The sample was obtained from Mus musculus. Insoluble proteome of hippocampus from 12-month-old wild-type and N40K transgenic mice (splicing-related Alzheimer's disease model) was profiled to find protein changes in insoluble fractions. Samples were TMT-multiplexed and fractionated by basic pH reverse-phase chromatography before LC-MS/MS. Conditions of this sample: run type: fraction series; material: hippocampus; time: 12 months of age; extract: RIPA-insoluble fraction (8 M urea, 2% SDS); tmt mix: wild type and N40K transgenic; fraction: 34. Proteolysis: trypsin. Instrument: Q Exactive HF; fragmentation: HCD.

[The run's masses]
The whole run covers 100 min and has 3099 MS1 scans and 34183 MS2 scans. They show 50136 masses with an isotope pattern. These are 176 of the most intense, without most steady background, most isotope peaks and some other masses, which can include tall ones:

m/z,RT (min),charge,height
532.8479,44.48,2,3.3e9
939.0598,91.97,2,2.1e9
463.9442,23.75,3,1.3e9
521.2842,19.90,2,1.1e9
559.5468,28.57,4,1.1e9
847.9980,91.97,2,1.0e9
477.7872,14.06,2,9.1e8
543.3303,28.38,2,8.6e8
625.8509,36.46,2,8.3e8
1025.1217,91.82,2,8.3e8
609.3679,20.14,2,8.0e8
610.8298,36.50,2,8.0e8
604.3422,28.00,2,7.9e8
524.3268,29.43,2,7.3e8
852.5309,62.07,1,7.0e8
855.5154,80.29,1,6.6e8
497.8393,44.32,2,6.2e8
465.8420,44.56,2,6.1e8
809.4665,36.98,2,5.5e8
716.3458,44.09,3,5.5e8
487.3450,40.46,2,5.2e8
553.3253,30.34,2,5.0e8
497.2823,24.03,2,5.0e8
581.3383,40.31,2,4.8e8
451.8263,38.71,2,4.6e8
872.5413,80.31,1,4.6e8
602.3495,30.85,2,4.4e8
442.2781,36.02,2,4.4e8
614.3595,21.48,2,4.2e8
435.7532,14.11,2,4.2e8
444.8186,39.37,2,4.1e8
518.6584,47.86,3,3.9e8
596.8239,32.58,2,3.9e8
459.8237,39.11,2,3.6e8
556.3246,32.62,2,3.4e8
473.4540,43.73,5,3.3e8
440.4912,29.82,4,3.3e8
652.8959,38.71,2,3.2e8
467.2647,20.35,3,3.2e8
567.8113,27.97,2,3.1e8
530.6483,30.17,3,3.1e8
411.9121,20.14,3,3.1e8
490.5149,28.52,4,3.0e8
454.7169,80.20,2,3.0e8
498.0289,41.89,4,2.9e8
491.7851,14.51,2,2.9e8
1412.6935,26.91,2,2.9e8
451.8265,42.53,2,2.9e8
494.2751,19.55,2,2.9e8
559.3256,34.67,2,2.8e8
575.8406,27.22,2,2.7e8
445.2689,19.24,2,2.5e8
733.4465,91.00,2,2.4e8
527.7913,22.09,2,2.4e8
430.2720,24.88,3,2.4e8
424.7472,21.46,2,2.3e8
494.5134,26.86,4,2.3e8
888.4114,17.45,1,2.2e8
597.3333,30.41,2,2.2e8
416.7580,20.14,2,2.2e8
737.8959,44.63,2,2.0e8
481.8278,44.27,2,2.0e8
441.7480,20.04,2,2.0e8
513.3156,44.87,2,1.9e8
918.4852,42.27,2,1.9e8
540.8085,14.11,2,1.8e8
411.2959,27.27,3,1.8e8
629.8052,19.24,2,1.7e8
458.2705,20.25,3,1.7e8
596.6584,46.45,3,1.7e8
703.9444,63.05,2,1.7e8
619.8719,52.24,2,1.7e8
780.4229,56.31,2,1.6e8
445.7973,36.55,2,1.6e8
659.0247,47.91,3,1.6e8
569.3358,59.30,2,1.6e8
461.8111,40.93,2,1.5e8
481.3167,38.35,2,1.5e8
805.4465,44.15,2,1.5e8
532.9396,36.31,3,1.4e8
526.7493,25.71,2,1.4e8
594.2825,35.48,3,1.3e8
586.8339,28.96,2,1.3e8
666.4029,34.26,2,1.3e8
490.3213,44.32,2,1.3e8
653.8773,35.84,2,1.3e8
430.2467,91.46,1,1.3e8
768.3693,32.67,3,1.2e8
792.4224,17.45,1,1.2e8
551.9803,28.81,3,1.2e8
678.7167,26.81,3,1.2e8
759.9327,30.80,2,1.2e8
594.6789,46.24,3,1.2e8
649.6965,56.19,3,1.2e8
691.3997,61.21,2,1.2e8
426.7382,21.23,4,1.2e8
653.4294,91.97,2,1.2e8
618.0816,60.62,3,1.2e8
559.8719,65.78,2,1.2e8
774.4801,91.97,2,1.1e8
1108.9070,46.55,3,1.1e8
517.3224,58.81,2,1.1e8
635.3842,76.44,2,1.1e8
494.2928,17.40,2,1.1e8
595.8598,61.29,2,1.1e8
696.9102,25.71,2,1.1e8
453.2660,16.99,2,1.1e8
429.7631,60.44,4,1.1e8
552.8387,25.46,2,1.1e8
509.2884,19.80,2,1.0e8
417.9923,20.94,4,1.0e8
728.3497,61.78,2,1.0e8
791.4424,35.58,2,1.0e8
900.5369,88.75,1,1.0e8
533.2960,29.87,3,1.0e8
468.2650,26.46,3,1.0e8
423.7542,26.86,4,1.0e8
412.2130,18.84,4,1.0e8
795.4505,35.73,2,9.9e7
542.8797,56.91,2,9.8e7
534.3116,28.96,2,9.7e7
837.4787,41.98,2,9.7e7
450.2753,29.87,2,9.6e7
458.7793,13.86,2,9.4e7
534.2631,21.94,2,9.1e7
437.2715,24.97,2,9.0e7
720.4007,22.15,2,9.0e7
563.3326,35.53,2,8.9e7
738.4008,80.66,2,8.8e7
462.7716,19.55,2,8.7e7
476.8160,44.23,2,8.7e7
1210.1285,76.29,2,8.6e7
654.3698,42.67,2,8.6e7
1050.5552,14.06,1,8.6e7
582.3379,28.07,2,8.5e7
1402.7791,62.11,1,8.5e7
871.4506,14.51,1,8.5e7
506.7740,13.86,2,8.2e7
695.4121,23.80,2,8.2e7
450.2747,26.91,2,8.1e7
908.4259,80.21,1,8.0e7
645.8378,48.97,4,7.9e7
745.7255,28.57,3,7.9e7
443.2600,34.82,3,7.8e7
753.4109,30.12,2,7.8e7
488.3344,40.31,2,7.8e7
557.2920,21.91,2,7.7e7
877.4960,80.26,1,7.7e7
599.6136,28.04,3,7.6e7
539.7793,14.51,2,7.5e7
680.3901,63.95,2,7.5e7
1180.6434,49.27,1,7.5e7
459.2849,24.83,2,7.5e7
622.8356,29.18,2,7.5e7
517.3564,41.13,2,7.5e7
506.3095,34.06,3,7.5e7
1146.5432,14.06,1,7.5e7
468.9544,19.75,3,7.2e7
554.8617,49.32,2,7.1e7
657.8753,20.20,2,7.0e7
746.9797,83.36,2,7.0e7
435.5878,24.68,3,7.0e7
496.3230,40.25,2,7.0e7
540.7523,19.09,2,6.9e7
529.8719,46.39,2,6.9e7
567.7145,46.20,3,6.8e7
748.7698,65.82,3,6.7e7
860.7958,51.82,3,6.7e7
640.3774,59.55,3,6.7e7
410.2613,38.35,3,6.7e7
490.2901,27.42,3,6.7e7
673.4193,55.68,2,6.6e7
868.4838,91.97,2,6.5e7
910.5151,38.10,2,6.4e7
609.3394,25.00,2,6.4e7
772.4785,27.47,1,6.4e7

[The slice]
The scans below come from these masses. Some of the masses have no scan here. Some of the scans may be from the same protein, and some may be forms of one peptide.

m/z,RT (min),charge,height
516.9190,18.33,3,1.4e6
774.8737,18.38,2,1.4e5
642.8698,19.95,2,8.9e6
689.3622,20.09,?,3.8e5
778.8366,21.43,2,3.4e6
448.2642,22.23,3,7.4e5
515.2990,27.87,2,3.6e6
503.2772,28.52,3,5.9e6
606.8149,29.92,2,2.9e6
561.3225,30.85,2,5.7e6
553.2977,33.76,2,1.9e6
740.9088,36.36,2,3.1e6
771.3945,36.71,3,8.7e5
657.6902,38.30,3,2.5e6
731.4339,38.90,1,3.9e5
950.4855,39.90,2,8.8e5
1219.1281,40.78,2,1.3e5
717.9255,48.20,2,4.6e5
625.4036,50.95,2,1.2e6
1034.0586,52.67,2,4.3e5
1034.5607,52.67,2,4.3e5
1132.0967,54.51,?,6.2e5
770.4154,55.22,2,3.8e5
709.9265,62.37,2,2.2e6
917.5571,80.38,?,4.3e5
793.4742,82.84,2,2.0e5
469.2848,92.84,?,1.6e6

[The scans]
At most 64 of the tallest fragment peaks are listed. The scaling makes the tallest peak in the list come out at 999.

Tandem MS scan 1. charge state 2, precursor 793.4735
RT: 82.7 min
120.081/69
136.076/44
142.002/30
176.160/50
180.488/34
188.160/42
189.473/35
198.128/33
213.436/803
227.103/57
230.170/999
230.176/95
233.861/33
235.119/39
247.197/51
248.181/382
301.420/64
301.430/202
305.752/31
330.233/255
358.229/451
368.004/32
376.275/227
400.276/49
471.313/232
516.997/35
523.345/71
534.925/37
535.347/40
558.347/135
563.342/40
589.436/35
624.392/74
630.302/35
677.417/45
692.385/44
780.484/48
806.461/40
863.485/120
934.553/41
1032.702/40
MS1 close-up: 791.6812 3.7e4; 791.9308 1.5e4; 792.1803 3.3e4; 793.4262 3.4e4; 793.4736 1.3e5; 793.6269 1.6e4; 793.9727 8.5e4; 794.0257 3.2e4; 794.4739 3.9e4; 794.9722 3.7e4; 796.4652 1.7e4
Shortlist: {"(tmt)-QLSFTGVTFK(tmt)": 0.99}
Peak identities: imm. F = 120.081 | cleaved tag = 230.170 | a(1) = 330.233 | b(1) = 358.229 | y(1) = 376.275 | b(2) = 471.313 | y(2) = 523.345 | b(3) = 558.347 | y(3) = 624.392 | y(5) = 780.484 | b(5) = 806.461 | b(6) = 863.485

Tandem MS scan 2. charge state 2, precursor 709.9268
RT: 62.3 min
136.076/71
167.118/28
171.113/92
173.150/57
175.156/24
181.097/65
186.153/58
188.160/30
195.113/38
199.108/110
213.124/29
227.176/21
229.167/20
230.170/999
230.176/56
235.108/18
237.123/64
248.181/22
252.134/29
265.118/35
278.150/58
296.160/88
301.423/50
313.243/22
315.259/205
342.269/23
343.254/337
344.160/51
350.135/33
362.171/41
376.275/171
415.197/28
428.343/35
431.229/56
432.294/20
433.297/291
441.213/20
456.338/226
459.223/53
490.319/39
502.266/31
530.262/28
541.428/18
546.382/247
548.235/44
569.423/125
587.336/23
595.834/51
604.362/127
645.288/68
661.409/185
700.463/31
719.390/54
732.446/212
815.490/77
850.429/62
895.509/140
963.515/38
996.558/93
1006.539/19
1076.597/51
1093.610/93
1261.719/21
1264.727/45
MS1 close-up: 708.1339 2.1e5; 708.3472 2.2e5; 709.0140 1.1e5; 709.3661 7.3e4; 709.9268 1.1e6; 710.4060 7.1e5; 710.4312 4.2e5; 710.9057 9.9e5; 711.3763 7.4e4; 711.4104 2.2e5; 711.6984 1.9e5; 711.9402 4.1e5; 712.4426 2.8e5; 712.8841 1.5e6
Shortlist: {"(tmt)-ILLMDNNK(tmt)": 0.99}
Peak identities: cleaved tag = 230.170 | a(1) = 315.259 | b(1) = 343.254 | y(1) = 376.275 | a(2) = 428.343 | b(2) = 456.338 | y(2) = 490.319 | a(3) = 541.428 | b(3) = 569.423 | y(3)-NH3 = 587.336 | y(3) = 604.362 | b(4) = 700.463 | y(4) = 719.390 | b(5) = 815.490 | y(5) = 850.429 | y(6) = 963.515 | y(7) = 1076.597

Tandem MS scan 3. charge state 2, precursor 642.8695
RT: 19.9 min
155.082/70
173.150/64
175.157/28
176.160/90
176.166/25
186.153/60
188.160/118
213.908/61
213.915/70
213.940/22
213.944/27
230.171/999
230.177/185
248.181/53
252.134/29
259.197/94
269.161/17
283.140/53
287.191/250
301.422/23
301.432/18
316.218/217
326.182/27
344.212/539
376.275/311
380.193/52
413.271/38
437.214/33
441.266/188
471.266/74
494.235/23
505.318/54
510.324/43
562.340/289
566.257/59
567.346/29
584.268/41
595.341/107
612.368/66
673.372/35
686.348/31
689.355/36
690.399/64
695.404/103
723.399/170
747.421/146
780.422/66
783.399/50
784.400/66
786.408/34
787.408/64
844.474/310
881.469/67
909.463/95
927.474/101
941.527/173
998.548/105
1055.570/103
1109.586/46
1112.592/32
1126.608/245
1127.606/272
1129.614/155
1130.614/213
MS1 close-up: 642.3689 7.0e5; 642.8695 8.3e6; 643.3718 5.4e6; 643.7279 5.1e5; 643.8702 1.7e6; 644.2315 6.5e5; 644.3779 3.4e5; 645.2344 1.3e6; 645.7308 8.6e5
Shortlist: {"(tmt)-GGPPGQGEK(tmt)": 0.99}
Peak identities: internal-GP = 155.082 | cleaved tag = 230.171 | internal-GPP = 252.134 | a(1) = 259.197 | internal-PGQ = 283.140 | b(1) = 287.191 | a(2) = 316.218 | b(2) = 344.212 | y(1) = 376.275 | internal-PPGQ = 380.193 | a(3) = 413.271 | internal-PPGQG = 437.214 | b(3) = 441.266 | y(7)²⁺ = 471.266 | y(2) = 505.318 | y(3) = 562.340 | internal-PPGQGE = 566.257 | a(5) = 567.346 | b(5) = 595.341 | y(4)-NH3 = 673.372 | y(4) = 690.399 | a(6) = 695.404 | b(6) = 723.399 | y(5) = 747.421 | b(7) = 780.422 | y(6) = 844.474 | a(8) = 881.469 | b(8) = 909.463 | y(7) = 941.527 | y(8) = 998.548

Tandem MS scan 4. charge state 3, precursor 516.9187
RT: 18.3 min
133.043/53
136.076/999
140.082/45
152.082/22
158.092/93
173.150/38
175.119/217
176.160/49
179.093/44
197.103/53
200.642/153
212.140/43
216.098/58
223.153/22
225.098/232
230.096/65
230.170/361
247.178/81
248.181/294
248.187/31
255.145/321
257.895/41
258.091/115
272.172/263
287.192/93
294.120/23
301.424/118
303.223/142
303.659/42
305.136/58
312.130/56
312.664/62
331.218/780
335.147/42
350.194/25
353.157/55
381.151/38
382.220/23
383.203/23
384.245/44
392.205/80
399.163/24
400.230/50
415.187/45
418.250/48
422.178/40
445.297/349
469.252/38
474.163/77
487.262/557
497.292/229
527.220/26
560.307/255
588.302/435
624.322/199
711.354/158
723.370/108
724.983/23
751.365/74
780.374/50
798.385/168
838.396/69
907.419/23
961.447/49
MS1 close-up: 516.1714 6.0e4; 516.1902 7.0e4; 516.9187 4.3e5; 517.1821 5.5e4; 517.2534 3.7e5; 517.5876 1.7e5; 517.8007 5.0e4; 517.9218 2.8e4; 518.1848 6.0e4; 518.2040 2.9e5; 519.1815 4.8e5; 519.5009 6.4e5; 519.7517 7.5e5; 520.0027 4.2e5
Shortlist: {"(tmt)-TPC(cam)YSSHSQPR": 0.99}
Peak identities: imm. C(cam) = 133.043 | imm. Y = 136.076 | y(1)-NH3 = 158.092 | y(1) = 175.119 | internal-SH-CO = 197.103 | internal-SQ = 216.098 | internal-SH = 225.098 | internal-PC(cam)-CO = 230.096 | cleaved tag = 230.170 | y(2)-NH3 = 255.145 | internal-PC(cam) = 258.091 | y(2) = 272.172 | internal-SSH-H2O = 294.120 | a(1) = 303.223 | y(5)-H2O²⁺ = 303.659 | internal-SSH = 312.130 | y(5)²⁺ = 312.664 | b(1) = 331.218 | internal-HSQ-H2O = 335.147 | internal-HSQ = 353.157 | y(3)-H2O = 382.220 | y(3)-NH3 = 383.203 | internal-SSHS = 399.163 | y(3) = 400.230 | y(4)-H2O = 469.252 | y(4) = 487.262 | a(3) = 560.307 | b(3) = 588.302 | y(5) = 624.322 | y(6) = 711.354 | a(4) = 723.370 | b(4) = 751.365 | y(7)-H2O = 780.374 | y(7) = 798.385 | b(5) = 838.396 | b(6)-H2O = 907.419 | y(8) = 961.447

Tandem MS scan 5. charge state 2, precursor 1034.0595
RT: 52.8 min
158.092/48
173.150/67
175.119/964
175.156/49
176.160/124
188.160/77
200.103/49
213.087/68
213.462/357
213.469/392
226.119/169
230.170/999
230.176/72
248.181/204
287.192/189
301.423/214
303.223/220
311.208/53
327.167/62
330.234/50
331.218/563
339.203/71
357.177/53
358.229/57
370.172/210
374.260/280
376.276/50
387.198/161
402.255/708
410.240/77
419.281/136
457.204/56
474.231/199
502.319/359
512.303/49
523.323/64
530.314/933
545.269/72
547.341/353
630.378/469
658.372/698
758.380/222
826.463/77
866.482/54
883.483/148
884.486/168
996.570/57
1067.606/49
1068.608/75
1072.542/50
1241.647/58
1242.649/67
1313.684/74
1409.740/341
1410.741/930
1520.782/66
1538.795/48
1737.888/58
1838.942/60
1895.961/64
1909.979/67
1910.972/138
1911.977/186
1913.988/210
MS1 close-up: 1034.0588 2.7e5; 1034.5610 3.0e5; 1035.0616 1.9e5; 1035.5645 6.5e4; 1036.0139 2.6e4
Shortlist: {"(tmt)-TAQQPAGLALENVASPDR": 0.99}
Peak identities: y(1)-NH3 = 158.092 | y(1) = 175.119 | internal-AQ = 200.103 | internal-PD = 213.087 | internal-QP = 226.119 | cleaved tag = 230.170 | a(1) = 303.223 | b(1) = 331.218 | internal-PAGL = 339.203 | internal-LEN = 357.177 | y(3)-NH3 = 370.172 | a(2) = 374.260 | y(3) = 387.198 | b(2) = 402.255 | internal-PAGLA = 410.240 | y(4)-NH3 = 457.204 | y(4) = 474.231 | a(3) = 502.319 | b(3)-H2O = 512.303 | internal-PAGLAL = 523.323 | b(3) = 530.314 | y(5) = 545.269 | a(4) = 630.378 | b(4) = 658.372 | y(7) = 758.380 | b(6) = 826.463 | b(7) = 883.483 | b(8) = 996.570 | b(9) = 1067.606 | y(12) = 1241.647 | y(12) isotope = 1242.649 | y(14) = 1409.740 | y(15)-NH3 = 1520.782

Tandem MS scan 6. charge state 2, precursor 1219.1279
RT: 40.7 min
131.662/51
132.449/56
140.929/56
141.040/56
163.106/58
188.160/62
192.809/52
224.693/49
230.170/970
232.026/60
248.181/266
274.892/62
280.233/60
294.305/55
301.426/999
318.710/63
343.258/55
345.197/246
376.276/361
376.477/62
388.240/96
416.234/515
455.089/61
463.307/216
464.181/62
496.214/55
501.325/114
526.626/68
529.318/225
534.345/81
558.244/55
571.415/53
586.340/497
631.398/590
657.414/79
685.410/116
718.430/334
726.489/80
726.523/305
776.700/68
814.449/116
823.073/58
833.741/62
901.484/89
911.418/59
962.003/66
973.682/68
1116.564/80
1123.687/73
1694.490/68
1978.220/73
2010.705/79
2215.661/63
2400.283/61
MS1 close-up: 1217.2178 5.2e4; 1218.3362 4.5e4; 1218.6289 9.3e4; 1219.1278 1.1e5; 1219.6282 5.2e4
Shortlist: {"(tmt)-DALGVESNTVSC(cam)QQSPASK(tmt) as its M+1 isotope": 0.95}
Peak identities: cleaved tag = 230.170 | b(1) = 345.197 | y(1) = 376.276 | a(2) = 388.240 | b(2) = 416.234 | y(2) = 463.307 | a(3) = 501.325 | b(3) = 529.318 | y(3) = 534.345 | b(4) = 586.340 | y(4) = 631.398 | a(5) = 657.414 | b(5) = 685.410 | y(5) = 718.430 | b(6) = 814.449 | b(7) = 901.484 | b(9) = 1116.564

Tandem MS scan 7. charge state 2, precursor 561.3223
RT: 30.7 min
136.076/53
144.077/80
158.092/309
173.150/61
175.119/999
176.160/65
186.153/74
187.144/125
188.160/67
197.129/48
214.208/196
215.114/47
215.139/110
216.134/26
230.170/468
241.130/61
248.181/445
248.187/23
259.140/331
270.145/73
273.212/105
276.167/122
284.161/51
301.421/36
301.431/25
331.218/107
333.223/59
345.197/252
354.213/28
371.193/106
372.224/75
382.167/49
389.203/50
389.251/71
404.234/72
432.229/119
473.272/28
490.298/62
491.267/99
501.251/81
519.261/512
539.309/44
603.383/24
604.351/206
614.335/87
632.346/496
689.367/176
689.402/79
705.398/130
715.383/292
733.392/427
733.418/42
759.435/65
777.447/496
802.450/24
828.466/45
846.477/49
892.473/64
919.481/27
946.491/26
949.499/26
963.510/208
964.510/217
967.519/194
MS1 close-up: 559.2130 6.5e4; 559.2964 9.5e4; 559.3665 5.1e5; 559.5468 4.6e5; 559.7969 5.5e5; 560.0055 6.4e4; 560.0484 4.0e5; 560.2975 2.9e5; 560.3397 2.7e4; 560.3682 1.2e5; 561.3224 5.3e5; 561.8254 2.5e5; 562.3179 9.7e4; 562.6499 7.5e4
Shortlist: {"(tmt)-DSSLTLTR": 0.99}
Peak identities: y(1)-NH3 = 158.092 | y(1) = 175.119 | internal-LT-CO = 187.144 | internal-LT-H2O = 197.129 | internal-LT = 215.139 | cleaved tag = 230.170 | y(2)-NH3 = 259.140 | y(2) = 276.167 | b(1) = 345.197 | y(3)-NH3 = 372.224 | internal-SSLT = 389.203 | y(3) = 389.251 | a(2) = 404.234 | b(2) = 432.229 | y(4)-NH3 = 473.272 | y(4) = 490.298 | a(3) = 491.267 | b(3)-H2O = 501.251 | b(3) = 519.261 | y(5) = 603.383 | a(4) = 604.351 | b(4)-H2O = 614.335 | b(4) = 632.346 | a(5) = 705.398 | b(5)-H2O = 715.383 | b(5) = 733.392 | y(7)-H2O = 759.435 | y(7) = 777.447 | b(6)-H2O = 828.466 | b(6) = 846.477

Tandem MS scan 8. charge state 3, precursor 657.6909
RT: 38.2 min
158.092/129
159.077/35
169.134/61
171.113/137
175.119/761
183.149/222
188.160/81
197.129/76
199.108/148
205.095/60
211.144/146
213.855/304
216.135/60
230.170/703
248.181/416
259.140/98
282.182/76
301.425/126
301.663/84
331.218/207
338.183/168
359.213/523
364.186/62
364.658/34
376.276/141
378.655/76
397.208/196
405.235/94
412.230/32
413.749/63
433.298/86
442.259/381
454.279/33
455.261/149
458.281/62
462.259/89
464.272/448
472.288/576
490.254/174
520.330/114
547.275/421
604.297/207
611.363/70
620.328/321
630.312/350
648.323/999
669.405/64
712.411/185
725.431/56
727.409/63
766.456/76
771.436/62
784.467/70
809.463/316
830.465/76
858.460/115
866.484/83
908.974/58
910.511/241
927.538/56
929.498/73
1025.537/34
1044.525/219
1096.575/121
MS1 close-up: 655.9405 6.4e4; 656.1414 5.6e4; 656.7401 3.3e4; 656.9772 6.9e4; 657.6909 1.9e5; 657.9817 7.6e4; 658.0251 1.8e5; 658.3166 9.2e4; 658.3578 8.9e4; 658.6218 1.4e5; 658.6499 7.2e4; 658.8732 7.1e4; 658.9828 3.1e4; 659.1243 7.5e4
Shortlist: {"(tmt)-EMGTPLADTPTRPVTR": 0.99}
Peak identities: y(1)-NH3 = 158.092 | internal-GT = 159.077 | internal-PV-CO = 169.134 | internal-TP-CO = 171.113 | y(1) = 175.119 | internal-PL-CO = 183.149 | internal-PV = 197.129 | internal-TP = 199.108 | internal-PL = 211.144 | cleaved tag = 230.170 | y(2)-NH3 = 259.140 | internal-PLA = 282.182 | a(1) = 331.218 | b(1) = 359.213 | internal-PLAD = 397.208 | y(7)-NH3²⁺ = 405.235 | y(7)²⁺ = 413.749 | y(4)-H2O = 454.279 | y(4)-NH3 = 455.261 | a(2) = 462.259 | y(8)²⁺ = 464.272 | y(4) = 472.288 | b(2) = 490.254 | b(3) = 547.275 | y(5)-NH3 = 611.363 | a(4) = 620.328 | b(4)-H2O = 630.312 | b(4) = 648.323 | y(6)-NH3 = 712.411 | y(7)-NH3 = 809.463 | a(6) = 830.465 | b(6) = 858.460 | y(8)-NH3 = 910.511 | y(8) = 927.538 | b(7) = 929.498 | y(9)-NH3 = 1025.537 | b(8) = 1044.525 | y(10)-NH3 = 1096.575

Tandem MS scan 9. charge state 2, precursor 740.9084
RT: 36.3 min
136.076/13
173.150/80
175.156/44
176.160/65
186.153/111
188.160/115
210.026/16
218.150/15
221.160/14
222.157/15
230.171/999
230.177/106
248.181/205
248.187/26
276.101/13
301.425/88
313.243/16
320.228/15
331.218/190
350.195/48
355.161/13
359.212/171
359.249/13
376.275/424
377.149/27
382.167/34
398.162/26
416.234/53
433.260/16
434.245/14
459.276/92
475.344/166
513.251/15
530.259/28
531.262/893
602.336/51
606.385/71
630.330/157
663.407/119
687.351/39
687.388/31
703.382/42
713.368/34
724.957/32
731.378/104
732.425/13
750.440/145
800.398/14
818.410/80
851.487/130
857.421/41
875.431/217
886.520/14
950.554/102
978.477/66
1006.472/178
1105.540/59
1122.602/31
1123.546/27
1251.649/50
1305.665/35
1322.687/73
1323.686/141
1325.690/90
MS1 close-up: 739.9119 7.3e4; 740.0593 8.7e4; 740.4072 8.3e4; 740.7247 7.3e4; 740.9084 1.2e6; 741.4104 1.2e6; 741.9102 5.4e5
Shortlist: {"(tmt)-EGDVTSGMVK(tmt)": 0.99}
Peak identities: cleaved tag = 230.171 | internal-SGM = 276.101 | a(1) = 331.218 | b(1) = 359.212 | y(1)-NH3 = 359.249 | y(1) = 376.275 | internal-TSGM = 377.149 | b(2) = 416.234 | y(2) = 475.344 | b(3)-H2O = 513.251 | b(3) = 531.262 | a(4) = 602.336 | y(3) = 606.385 | b(4) = 630.330 | y(4) = 663.407 | a(5) = 703.382 | b(5)-H2O = 713.368 | b(5) = 731.378 | y(5)-H2O = 732.425 | y(5) = 750.440 | b(6)-H2O = 800.398 | b(6) = 818.410 | y(6) = 851.487 | b(7)-H2O = 857.421 | b(7) = 875.431 | y(7) = 950.554 | a(8) = 978.477 | b(8) = 1006.472 | b(9) = 1105.540 | y(9) = 1122.602

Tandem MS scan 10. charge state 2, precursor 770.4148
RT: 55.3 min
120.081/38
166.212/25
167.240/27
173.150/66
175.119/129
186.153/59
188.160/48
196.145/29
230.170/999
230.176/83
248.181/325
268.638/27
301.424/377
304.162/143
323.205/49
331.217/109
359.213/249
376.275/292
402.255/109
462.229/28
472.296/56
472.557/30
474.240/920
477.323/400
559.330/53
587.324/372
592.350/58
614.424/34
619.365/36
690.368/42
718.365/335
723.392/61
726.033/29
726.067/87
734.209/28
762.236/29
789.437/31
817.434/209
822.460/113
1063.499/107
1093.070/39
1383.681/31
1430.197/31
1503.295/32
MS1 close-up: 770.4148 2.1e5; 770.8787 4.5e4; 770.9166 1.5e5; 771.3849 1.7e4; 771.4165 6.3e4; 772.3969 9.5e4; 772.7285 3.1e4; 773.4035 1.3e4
Shortlist: {"(tmt)-EDIMVMDTK(tmt)": 0.99}
Peak identities: cleaved tag = 230.170 | a(1) = 331.217 | b(1) = 359.213 | y(1) = 376.275 | b(2) = 474.240 | y(2) = 477.323 | a(3) = 559.330 | b(3) = 587.324 | y(3) = 592.350 | a(4) = 690.368 | b(4) = 718.365 | y(4) = 723.392 | a(5) = 789.437 | b(5) = 817.434 | y(5) = 822.460 | b(7) = 1063.499

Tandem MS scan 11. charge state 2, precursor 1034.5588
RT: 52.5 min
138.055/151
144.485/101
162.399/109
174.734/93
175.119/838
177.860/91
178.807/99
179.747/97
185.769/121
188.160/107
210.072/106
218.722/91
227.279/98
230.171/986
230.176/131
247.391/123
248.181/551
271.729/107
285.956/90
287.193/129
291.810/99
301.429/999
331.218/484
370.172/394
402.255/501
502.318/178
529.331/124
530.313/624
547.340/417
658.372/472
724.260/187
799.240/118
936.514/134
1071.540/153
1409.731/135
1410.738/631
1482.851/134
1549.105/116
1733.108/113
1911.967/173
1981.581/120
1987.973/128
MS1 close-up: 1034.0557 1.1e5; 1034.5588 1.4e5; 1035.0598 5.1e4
Shortlist: {"(tmt)-TAQQPAGLALENVASPDR as its M+1 isotope": 0.90}
Peak identities: y(1) = 175.119 | cleaved tag = 230.171 | b(1) = 331.218 | y(3)-NH3 = 370.172 | b(2) = 402.255 | a(3) = 502.318 | b(3) = 530.313 | b(4) = 658.372 | y(10) = 1071.540 | y(14) = 1409.731 | y(14) isotope = 1410.738

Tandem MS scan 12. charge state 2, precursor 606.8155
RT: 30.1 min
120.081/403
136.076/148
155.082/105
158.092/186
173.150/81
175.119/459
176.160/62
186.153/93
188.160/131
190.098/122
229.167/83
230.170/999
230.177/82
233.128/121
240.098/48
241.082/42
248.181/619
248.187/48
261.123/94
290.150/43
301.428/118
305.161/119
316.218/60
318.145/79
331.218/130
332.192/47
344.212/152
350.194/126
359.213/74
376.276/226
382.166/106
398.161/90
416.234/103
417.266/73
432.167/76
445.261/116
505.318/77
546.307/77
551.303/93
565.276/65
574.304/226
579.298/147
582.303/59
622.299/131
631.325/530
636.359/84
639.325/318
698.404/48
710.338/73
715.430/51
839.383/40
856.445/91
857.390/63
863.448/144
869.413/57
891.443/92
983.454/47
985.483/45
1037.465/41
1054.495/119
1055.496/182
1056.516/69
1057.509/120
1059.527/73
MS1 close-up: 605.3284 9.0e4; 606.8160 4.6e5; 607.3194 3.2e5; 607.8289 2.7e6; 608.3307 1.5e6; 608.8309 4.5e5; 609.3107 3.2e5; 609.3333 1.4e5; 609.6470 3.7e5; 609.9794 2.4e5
Shortlist: {"(tmt)-NTEGPYFR": 0.99}
Peak identities: imm. F = 120.081 | imm. Y = 136.076 | y(1)-NH3 = 158.092 | y(1) = 175.119 | cleaved tag = 230.170 | y(2)-NH3 = 305.161 | a(1) = 316.218 | internal-GPY = 318.145 | b(1) = 344.212 | a(2) = 417.266 | b(2) = 445.261 | a(3) = 546.307 | y(4)-NH3 = 565.276 | b(3) = 574.304 | y(4) = 582.303 | y(5)-NH3 = 622.299 | b(4) = 631.325 | y(5) = 639.325 | a(6) = 863.448 | y(7) = 869.413 | b(6) = 891.443

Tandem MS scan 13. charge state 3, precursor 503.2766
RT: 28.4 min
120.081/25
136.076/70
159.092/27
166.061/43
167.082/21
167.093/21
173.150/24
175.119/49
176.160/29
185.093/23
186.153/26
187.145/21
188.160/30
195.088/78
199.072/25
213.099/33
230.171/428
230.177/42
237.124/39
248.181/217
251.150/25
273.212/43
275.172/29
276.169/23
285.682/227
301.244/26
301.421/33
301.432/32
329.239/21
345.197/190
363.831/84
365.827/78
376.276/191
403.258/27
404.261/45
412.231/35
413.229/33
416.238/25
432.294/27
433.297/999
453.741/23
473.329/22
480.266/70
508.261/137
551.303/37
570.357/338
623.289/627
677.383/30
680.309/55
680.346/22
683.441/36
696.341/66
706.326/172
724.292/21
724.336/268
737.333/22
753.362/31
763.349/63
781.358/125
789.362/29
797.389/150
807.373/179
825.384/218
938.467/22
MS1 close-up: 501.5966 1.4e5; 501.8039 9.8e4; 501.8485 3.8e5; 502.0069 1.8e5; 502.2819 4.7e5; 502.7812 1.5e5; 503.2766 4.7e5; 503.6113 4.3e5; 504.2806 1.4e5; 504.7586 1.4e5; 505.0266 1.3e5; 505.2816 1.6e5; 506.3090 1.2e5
Shortlist: {"(tmt)-N(deam)YDTTIHGK(tmt)": 0.99}
Peak identities: imm. Y = 136.076 | internal-HG-CO = 167.093 | internal-HG = 195.088 | cleaved tag = 230.171 | internal-IH = 251.150 | y(3)²⁺ = 285.682 | b(1) = 345.197 | y(1) = 376.276 | y(2) = 433.297 | a(2) = 480.266 | b(2) = 508.261 | y(3) = 570.357 | b(3) = 623.289 | y(4) = 683.441 | a(4) = 696.341 | b(4)-H2O = 706.326 | b(4) = 724.336 | a(5) = 797.389 | b(5)-H2O = 807.373 | b(5) = 825.384 | b(6) = 938.467

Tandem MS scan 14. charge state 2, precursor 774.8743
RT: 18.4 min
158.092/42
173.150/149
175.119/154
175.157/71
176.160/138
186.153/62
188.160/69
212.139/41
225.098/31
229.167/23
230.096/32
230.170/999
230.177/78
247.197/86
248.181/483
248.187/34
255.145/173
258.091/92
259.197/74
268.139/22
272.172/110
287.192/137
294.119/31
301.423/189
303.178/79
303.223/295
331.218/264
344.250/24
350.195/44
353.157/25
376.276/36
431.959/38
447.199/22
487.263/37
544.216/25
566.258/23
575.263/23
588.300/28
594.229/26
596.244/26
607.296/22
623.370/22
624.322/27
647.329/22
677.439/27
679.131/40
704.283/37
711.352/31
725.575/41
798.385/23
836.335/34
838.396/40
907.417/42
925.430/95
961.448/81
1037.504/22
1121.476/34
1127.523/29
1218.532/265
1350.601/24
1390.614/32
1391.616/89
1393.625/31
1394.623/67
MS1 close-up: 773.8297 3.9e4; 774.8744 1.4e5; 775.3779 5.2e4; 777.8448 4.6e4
Same neutral mass as scan 4, at another charge and at about the same time. Recurring here: that scan's b(5), y(1), y(2), y(4), y(5), y(6), y(7) and y(8).
Shortlist: {"(tmt)-TPC(cam)YSSHSQPR": 0.99}
Peak identities: y(1)-NH3 = 158.092 | y(1) = 175.119 | cleaved tag = 230.170 | y(2)-NH3 = 255.145 | y(2) = 272.172 | a(1) = 303.223 | b(1) = 331.218 | internal-HSQ = 353.157 | y(4) = 487.263 | b(8)-H2O²⁺ = 566.258 | b(8)²⁺ = 575.263 | b(3) = 588.300 | y(5)-NH3 = 607.296 | y(5) = 624.322 | y(6) = 711.352 | y(7) = 798.385 | b(5) = 838.396 | b(6)-H2O = 907.417 | b(6) = 925.430 | y(8) = 961.448 | y(9) = 1121.476 | y(10) = 1218.532

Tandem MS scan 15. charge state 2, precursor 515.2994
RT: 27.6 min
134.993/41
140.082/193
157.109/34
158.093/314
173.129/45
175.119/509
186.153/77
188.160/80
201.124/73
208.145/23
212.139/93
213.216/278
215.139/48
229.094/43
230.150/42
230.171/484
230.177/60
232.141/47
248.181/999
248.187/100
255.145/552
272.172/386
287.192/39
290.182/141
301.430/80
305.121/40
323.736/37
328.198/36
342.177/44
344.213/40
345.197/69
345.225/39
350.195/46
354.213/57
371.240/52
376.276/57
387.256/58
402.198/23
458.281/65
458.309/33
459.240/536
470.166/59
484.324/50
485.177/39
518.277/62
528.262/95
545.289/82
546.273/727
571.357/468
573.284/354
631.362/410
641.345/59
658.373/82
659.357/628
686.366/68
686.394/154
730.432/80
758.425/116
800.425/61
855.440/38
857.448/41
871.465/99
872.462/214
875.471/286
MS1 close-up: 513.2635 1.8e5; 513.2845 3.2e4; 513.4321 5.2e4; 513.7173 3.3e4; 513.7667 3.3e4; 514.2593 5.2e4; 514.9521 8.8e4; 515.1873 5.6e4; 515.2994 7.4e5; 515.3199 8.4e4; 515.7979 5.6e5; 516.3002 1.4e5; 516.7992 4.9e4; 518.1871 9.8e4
Shortlist: {"(tmt)-GGDSLVPR": 0.99}
Peak identities: y(1)-H2O = 157.109 | y(1)-NH3 = 158.093 | internal-SL-CO = 173.129 | y(1) = 175.119 | internal-SL = 201.124 | cleaved tag = 230.171 | y(2)-NH3 = 255.145 | y(2) = 272.172 | b(1) = 287.192 | b(2) = 344.213 | y(3)-NH3 = 354.213 | y(3) = 371.240 | b(3) = 459.240 | y(4) = 484.324 | a(4) = 518.277 | b(4)-H2O = 528.262 | b(4) = 546.273 | y(5) = 571.357 | a(5) = 631.362 | b(5)-H2O = 641.345 | b(5) = 659.357 | a(6) = 730.432 | b(6) = 758.425

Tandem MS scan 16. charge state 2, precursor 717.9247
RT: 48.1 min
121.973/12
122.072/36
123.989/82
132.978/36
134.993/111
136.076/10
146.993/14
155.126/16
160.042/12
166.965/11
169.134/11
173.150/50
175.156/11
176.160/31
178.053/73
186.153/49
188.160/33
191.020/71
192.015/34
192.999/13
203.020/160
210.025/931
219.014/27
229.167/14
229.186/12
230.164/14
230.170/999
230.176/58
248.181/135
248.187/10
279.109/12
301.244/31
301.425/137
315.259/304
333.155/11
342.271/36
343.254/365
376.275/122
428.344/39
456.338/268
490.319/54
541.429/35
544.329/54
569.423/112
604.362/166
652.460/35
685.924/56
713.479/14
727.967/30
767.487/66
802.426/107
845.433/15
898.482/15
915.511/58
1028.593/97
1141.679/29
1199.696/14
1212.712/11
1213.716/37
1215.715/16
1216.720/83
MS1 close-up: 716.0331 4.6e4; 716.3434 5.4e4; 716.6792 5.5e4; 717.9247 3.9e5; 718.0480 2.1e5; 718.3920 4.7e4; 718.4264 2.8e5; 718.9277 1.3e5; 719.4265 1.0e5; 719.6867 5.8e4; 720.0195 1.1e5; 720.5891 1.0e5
Compared with scan 2, this peptide measures about 16.00 Da heavier. The peaks in common include scan 2's b(1), b(2), b(3), y(1), y(2) and y(3).
Shortlist: {"(tmt)-ILLM(ox)DNNK(tmt)": 0.98}
Peak identities: cleaved tag = 230.170 | a(1) = 315.259 | b(1) = 343.254 | y(1) = 376.275 | a(2) = 428.344 | b(2) = 456.338 | y(2) = 490.319 | a(3) = 541.429 | b(3) = 569.423 | y(3) = 604.362 | b(4)-CH4SO = 652.460 | p-CH4SO²⁺ = 685.924 | b(5)-CH4SO = 767.487 | y(5)-CH4SO = 802.426 | y(6)-CH4SO = 915.511 | y(7)-CH4SO = 1028.593

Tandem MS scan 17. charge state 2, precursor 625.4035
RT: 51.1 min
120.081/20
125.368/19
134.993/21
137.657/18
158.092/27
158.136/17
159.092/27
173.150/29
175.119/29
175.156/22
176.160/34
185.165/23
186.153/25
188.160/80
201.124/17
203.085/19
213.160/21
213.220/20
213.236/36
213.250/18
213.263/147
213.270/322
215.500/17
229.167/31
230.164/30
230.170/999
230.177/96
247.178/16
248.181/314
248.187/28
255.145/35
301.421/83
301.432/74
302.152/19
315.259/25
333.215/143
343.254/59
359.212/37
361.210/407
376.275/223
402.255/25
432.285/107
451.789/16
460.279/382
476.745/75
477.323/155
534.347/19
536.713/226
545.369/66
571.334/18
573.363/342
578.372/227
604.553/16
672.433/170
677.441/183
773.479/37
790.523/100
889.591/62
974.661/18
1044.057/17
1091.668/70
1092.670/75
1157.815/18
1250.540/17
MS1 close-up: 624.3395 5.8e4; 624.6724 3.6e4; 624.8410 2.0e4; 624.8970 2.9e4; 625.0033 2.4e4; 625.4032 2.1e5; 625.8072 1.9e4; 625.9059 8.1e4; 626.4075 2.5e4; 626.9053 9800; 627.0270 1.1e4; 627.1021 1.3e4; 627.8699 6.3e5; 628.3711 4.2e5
Shortlist: {"(tmt)-MVIVTTK(tmt)": 0.99}
Peak identities: internal-VI-CO = 185.165 | internal-VT = 201.124 | internal-VI = 213.160 | cleaved tag = 230.170 | a(1) = 333.215 | b(1) = 361.210 | y(1) = 376.275 | a(2) = 432.285 | b(2) = 460.279 | y(2) = 477.323 | a(3) = 545.369 | b(3) = 573.363 | y(3) = 578.372 | b(4) = 672.433 | y(4) = 677.441 | b(5) = 773.479 | y(5) = 790.523 | y(6) = 889.591

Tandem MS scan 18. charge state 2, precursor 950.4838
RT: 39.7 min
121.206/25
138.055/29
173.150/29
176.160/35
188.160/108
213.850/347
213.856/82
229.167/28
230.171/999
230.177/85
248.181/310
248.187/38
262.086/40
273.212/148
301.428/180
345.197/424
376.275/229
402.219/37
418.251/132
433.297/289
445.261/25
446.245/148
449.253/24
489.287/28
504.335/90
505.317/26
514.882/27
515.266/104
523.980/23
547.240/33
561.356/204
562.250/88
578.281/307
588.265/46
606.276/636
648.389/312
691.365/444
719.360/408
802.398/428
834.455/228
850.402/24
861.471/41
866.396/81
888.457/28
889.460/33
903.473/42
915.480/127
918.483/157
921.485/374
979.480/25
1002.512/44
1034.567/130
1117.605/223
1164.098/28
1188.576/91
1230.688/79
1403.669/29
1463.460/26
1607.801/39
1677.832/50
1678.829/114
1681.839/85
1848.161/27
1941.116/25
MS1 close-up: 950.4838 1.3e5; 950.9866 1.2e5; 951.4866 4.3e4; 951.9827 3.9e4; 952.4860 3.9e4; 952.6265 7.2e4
Shortlist: {"(tmt)-DTC(cam)IM(ox)ISGESGAGK(tmt)": 0.99}
Peak identities: cleaved tag = 230.171 | internal-TC(cam) = 262.086 | b(1) = 345.197 | y(1) = 376.275 | a(2) = 418.251 | y(2) = 433.297 | b(2) = 446.245 | y(3) = 504.335 | y(4) = 561.356 | a(3) = 578.281 | b(3)-H2O = 588.265 | b(3) = 606.276 | y(5) = 648.389 | a(4) = 691.365 | b(4) = 719.360 | b(5)-CH4SO = 802.398 | y(7) = 834.455 | b(5) = 866.396 | y(8)-H2O = 903.473 | b(6)-CH4SO = 915.480 | p-CH4SO²⁺ = 918.483 | y(8) = 921.485 | b(6) = 979.480 | b(7)-CH4SO = 1002.512 | y(9) = 1034.567 | y(10)-CH4SO = 1117.605 | b(9)-CH4SO = 1188.576 | y(11)-CH4SO = 1230.688 | b(12)-CH4SO = 1403.669

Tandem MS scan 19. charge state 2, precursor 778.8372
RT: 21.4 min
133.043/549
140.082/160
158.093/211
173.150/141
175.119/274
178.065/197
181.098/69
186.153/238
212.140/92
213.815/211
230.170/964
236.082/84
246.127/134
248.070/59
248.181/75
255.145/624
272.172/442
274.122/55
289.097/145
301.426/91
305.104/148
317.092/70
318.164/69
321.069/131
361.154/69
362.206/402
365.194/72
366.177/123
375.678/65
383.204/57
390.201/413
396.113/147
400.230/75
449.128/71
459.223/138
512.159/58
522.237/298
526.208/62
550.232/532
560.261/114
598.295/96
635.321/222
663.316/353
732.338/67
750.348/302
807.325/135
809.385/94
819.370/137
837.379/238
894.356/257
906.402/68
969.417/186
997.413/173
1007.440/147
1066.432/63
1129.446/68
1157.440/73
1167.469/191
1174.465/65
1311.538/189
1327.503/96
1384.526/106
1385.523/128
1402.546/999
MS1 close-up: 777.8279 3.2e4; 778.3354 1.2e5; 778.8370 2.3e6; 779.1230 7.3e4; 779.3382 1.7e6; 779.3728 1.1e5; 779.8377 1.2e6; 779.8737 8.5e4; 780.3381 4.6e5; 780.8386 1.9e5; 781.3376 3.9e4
Shortlist: {"(tmt)-C(cam)C(cam)ISSC(cam)C(cam)QPR": 0.99}
Peak identities: imm. C(cam) = 133.043 | y(1)-NH3 = 158.093 | y(1) = 175.119 | cleaved tag = 230.170 | internal-C(cam)I-CO = 246.127 | internal-SC(cam) = 248.070 | y(2)-NH3 = 255.145 | y(2) = 272.172 | internal-C(cam)I = 274.122 | internal-C(cam)Q = 289.097 | internal-C(cam)C(cam) = 321.069 | internal-C(cam)IS = 361.154 | a(1) = 362.206 | y(3)-NH3 = 383.204 | b(1) = 390.201 | y(3) = 400.230 | internal-C(cam)C(cam)Q = 449.128 | a(2) = 522.237 | b(2) = 550.232 | y(4) = 560.261 | a(3) = 635.321 | b(3) = 663.316 | b(4)-H2O = 732.338 | b(4) = 750.348 | y(6) = 807.325 | a(5) = 809.385 | b(5)-H2O = 819.370 | b(5) = 837.379 | y(7) = 894.356 | a(6) = 969.417 | b(6) = 997.413 | y(8) = 1007.440 | a(7) = 1129.446 | b(7) = 1157.440 | y(9) = 1167.469

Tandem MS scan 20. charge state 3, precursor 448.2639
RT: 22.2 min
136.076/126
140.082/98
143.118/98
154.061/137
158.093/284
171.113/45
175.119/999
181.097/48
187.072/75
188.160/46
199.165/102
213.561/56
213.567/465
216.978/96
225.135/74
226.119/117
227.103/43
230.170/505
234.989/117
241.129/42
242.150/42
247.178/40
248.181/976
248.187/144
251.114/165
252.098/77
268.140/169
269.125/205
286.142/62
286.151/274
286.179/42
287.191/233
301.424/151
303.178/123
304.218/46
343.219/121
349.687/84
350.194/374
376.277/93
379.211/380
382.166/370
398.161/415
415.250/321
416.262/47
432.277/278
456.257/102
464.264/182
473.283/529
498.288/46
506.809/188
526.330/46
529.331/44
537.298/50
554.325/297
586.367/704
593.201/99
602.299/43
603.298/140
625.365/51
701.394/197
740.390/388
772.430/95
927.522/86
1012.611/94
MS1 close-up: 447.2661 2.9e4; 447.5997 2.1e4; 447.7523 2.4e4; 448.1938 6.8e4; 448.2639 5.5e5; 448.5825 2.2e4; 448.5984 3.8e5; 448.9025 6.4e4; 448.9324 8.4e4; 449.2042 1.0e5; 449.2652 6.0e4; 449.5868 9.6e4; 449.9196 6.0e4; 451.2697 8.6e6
Shortlist: {"(tmt)-GQRADLGLQR": 0.99}
Peak identities: internal-LG-CO = 143.118 | y(1)-NH3 = 158.093 | internal-LG = 171.113 | y(1) = 175.119 | internal-AD = 187.072 | cleaved tag = 230.170 | internal-LQ = 242.150 | internal-DLG = 286.142 | y(2)-NH3 = 286.151 | b(3)²⁺ = 286.179 | b(1) = 287.191 | y(2) = 303.178 | b(5)²⁺ = 379.211 | b(2) = 415.250 | y(3) = 416.262 | y(4)-NH3 = 456.257 | b(7)²⁺ = 464.264 | y(4) = 473.283 | b(3)-NH3 = 554.325 | y(5) = 586.367 | b(4)-NH3 = 625.365 | y(6) = 701.394 | b(5)-NH3 = 740.390 | y(7) = 772.430 | b(7) = 927.522

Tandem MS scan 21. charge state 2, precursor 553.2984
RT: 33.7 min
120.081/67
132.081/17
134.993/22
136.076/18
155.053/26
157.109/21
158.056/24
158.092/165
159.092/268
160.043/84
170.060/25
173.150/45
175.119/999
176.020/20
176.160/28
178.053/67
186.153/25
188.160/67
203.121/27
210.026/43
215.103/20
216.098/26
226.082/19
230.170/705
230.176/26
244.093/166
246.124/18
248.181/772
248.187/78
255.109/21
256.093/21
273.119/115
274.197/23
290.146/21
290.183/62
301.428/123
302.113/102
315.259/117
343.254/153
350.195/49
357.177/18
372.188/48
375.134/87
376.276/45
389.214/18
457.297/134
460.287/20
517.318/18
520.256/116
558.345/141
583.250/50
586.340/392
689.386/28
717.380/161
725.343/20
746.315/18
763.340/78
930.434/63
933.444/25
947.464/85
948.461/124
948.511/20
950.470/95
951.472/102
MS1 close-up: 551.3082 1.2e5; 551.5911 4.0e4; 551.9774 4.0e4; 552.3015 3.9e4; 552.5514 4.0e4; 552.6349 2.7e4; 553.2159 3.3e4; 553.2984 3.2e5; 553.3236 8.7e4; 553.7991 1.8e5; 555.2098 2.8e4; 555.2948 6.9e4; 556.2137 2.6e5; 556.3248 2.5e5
Shortlist: {"(tmt)-INEMVDR": 0.99}
Peak identities: y(1)-H2O = 157.109 | y(1)-NH3 = 158.092 | y(1) = 175.119 | internal-VD = 215.103 | internal-NE-CO = 216.098 | internal-NE-H2O = 226.082 | cleaved tag = 230.170 | internal-NE = 244.093 | y(2)-NH3 = 273.119 | y(2) = 290.146 | a(1) = 315.259 | b(1) = 343.254 | y(3)-NH3 = 372.188 | internal-NEM = 375.134 | y(3) = 389.214 | b(2) = 457.297 | y(4) = 520.256 | a(3) = 558.345 | b(3) = 586.340 | a(4) = 689.386 | b(4) = 717.380 | y(6)-NH3 = 746.315 | y(6) = 763.340

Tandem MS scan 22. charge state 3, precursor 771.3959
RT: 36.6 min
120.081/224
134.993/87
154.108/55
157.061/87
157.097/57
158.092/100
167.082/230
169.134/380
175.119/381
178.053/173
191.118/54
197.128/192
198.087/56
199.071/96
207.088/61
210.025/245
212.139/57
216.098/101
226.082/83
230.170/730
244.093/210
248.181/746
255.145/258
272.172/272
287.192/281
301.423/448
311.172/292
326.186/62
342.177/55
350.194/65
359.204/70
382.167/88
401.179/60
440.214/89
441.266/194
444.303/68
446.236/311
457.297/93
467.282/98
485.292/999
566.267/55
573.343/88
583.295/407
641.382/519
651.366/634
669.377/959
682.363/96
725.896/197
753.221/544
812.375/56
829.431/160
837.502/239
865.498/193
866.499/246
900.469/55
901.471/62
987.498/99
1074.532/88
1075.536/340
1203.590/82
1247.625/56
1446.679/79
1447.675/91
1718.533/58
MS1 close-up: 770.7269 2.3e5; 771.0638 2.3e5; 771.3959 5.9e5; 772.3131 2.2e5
Shortlist: {"(tmt)-GPTPSPVNEQSSAFVHSSPR as its M+2 isotope": 0.80, "(tmt)-GPTPSPVNEQ(deam)SSAFVHSSPR as its M+1 isotope": 0.15, "(tmt)-GPTPSPVN(deam)EQSSAFVHSSPR as its M+1 isotope": 0.05}
Either deamidation, or the instrument picked a heavier isotope.
Peak identities, taking the likeliest candidate: imm. F = 120.081 | y(1)-NH3 = 158.092 | internal-PV-CO = 169.134 | y(1) = 175.119 | internal-PV = 197.128 | internal-QS-H2O = 198.087 | internal-QS = 216.098 | internal-NE-H2O = 226.082 | cleaved tag = 230.170 | internal-NE = 244.093 | y(2)-NH3 = 255.145 | y(2) = 272.172 | b(1) = 287.192 | internal-PVN = 311.172 | y(3)-NH3 = 342.177 | y(3) = 359.204 | internal-PVNE = 440.214 | y(4) = 446.236 | a(3) = 457.297 | b(3)-H2O = 467.282 | b(3) = 485.292 | y(5)-NH3 = 566.267 | y(5) = 583.295 | a(5) = 641.382 | b(5)-H2O = 651.366 | b(5) = 669.377 | y(6) = 682.363 | y(7) = 829.431 | a(7) = 837.502 | b(7) = 865.498 | b(7) isotope = 866.499 | y(8) = 900.469 | y(8) isotope = 901.471 | y(9) = 987.498 | y(10) = 1074.532 | y(10) isotope = 1075.536

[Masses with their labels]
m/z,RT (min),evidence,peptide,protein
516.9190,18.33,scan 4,(tmt)-TPC(cam)YSSHSQPR,Jcad
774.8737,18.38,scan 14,(tmt)-TPC(cam)YSSHSQPR,Jcad
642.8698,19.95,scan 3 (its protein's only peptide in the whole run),(tmt)-GGPPGQGEK(tmt),Rrs1 (rests on one peptide)
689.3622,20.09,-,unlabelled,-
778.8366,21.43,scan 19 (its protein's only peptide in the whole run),(tmt)-C(cam)C(cam)ISSC(cam)C(cam)QPR,"Krtap9-21 (or a close relative), a contaminant (rests on one peptide)"
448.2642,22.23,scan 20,(tmt)-GQRADLGLQR,Myo1d
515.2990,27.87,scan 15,(tmt)-GGDSLVPR,Itpr1
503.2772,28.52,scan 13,(tmt)-N(deam)YDTTIHGK(tmt),Myo1d
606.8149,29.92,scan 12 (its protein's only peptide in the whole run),(tmt)-NTEGPYFR,Adam22 (rests on one peptide)
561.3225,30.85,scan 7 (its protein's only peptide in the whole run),(tmt)-DSSLTLTR,Lsm11 (rests on one peptide)
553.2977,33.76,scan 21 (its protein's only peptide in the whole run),(tmt)-INEMVDR,Nagk (rests on one peptide)
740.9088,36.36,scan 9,(tmt)-EGDVTSGMVK(tmt),Zfr
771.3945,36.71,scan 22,(tmt)-GPTPSPVNEQSSAFVHSSPR as its M+2 isotope (uncertain),Jcad
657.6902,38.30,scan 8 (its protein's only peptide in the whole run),(tmt)-EMGTPLADTPTRPVTR,Dpysl5 (rests on one peptide)
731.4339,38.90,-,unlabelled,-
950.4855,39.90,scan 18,(tmt)-DTC(cam)IM(ox)ISGESGAGK(tmt),Myo1d
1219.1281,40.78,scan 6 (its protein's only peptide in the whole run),(tmt)-DALGVESNTVSC(cam)QQSPASK(tmt) as its M+1 isotope,Wnk3 (rests on one peptide)
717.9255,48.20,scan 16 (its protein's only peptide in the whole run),(tmt)-ILLM(ox)DNNK(tmt),Lrrtm2 (rests on one peptide)
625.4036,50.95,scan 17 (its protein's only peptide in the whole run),(tmt)-MVIVTTK(tmt),Cxcl14 (rests on one peptide)
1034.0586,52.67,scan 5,(tmt)-TAQQPAGLALENVASPDR,Jcad
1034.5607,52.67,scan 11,(tmt)-TAQQPAGLALENVASPDR as its M+1 isotope,Jcad
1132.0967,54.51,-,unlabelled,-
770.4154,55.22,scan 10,(tmt)-EDIMVMDTK(tmt),Itpr1
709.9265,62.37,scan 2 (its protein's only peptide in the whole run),(tmt)-ILLMDNNK(tmt),Lrrtm2 (rests on one peptide)
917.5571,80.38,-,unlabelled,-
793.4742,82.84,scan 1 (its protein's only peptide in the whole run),(tmt)-QLSFTGVTFK(tmt),Sbno1 (rests on one peptide)
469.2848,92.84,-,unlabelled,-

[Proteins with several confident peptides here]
- Scans 4, 5, 11, 14 and 22: 3 peptides of Junctional cadherin 5-associated protein (Jcad, Q5DTX6). These scans cover residues 293-303, 482-501 and 874-891 of its 1320 residues.
- Scans 10 and 15: 2 peptides of Inositol 1,4,5-trisphosphate-gated calcium channel ITPR1 (Itpr1, P11881). These scans cover residues 377-384 and 963-971 of its 2749 residues.
- Scans 13, 18 and 20: 3 peptides of Unconventional myosin-Id (Myo1d, Q5SYD0). These scans cover residues 95-108, 367-375 and 812-821 of its 1006 residues.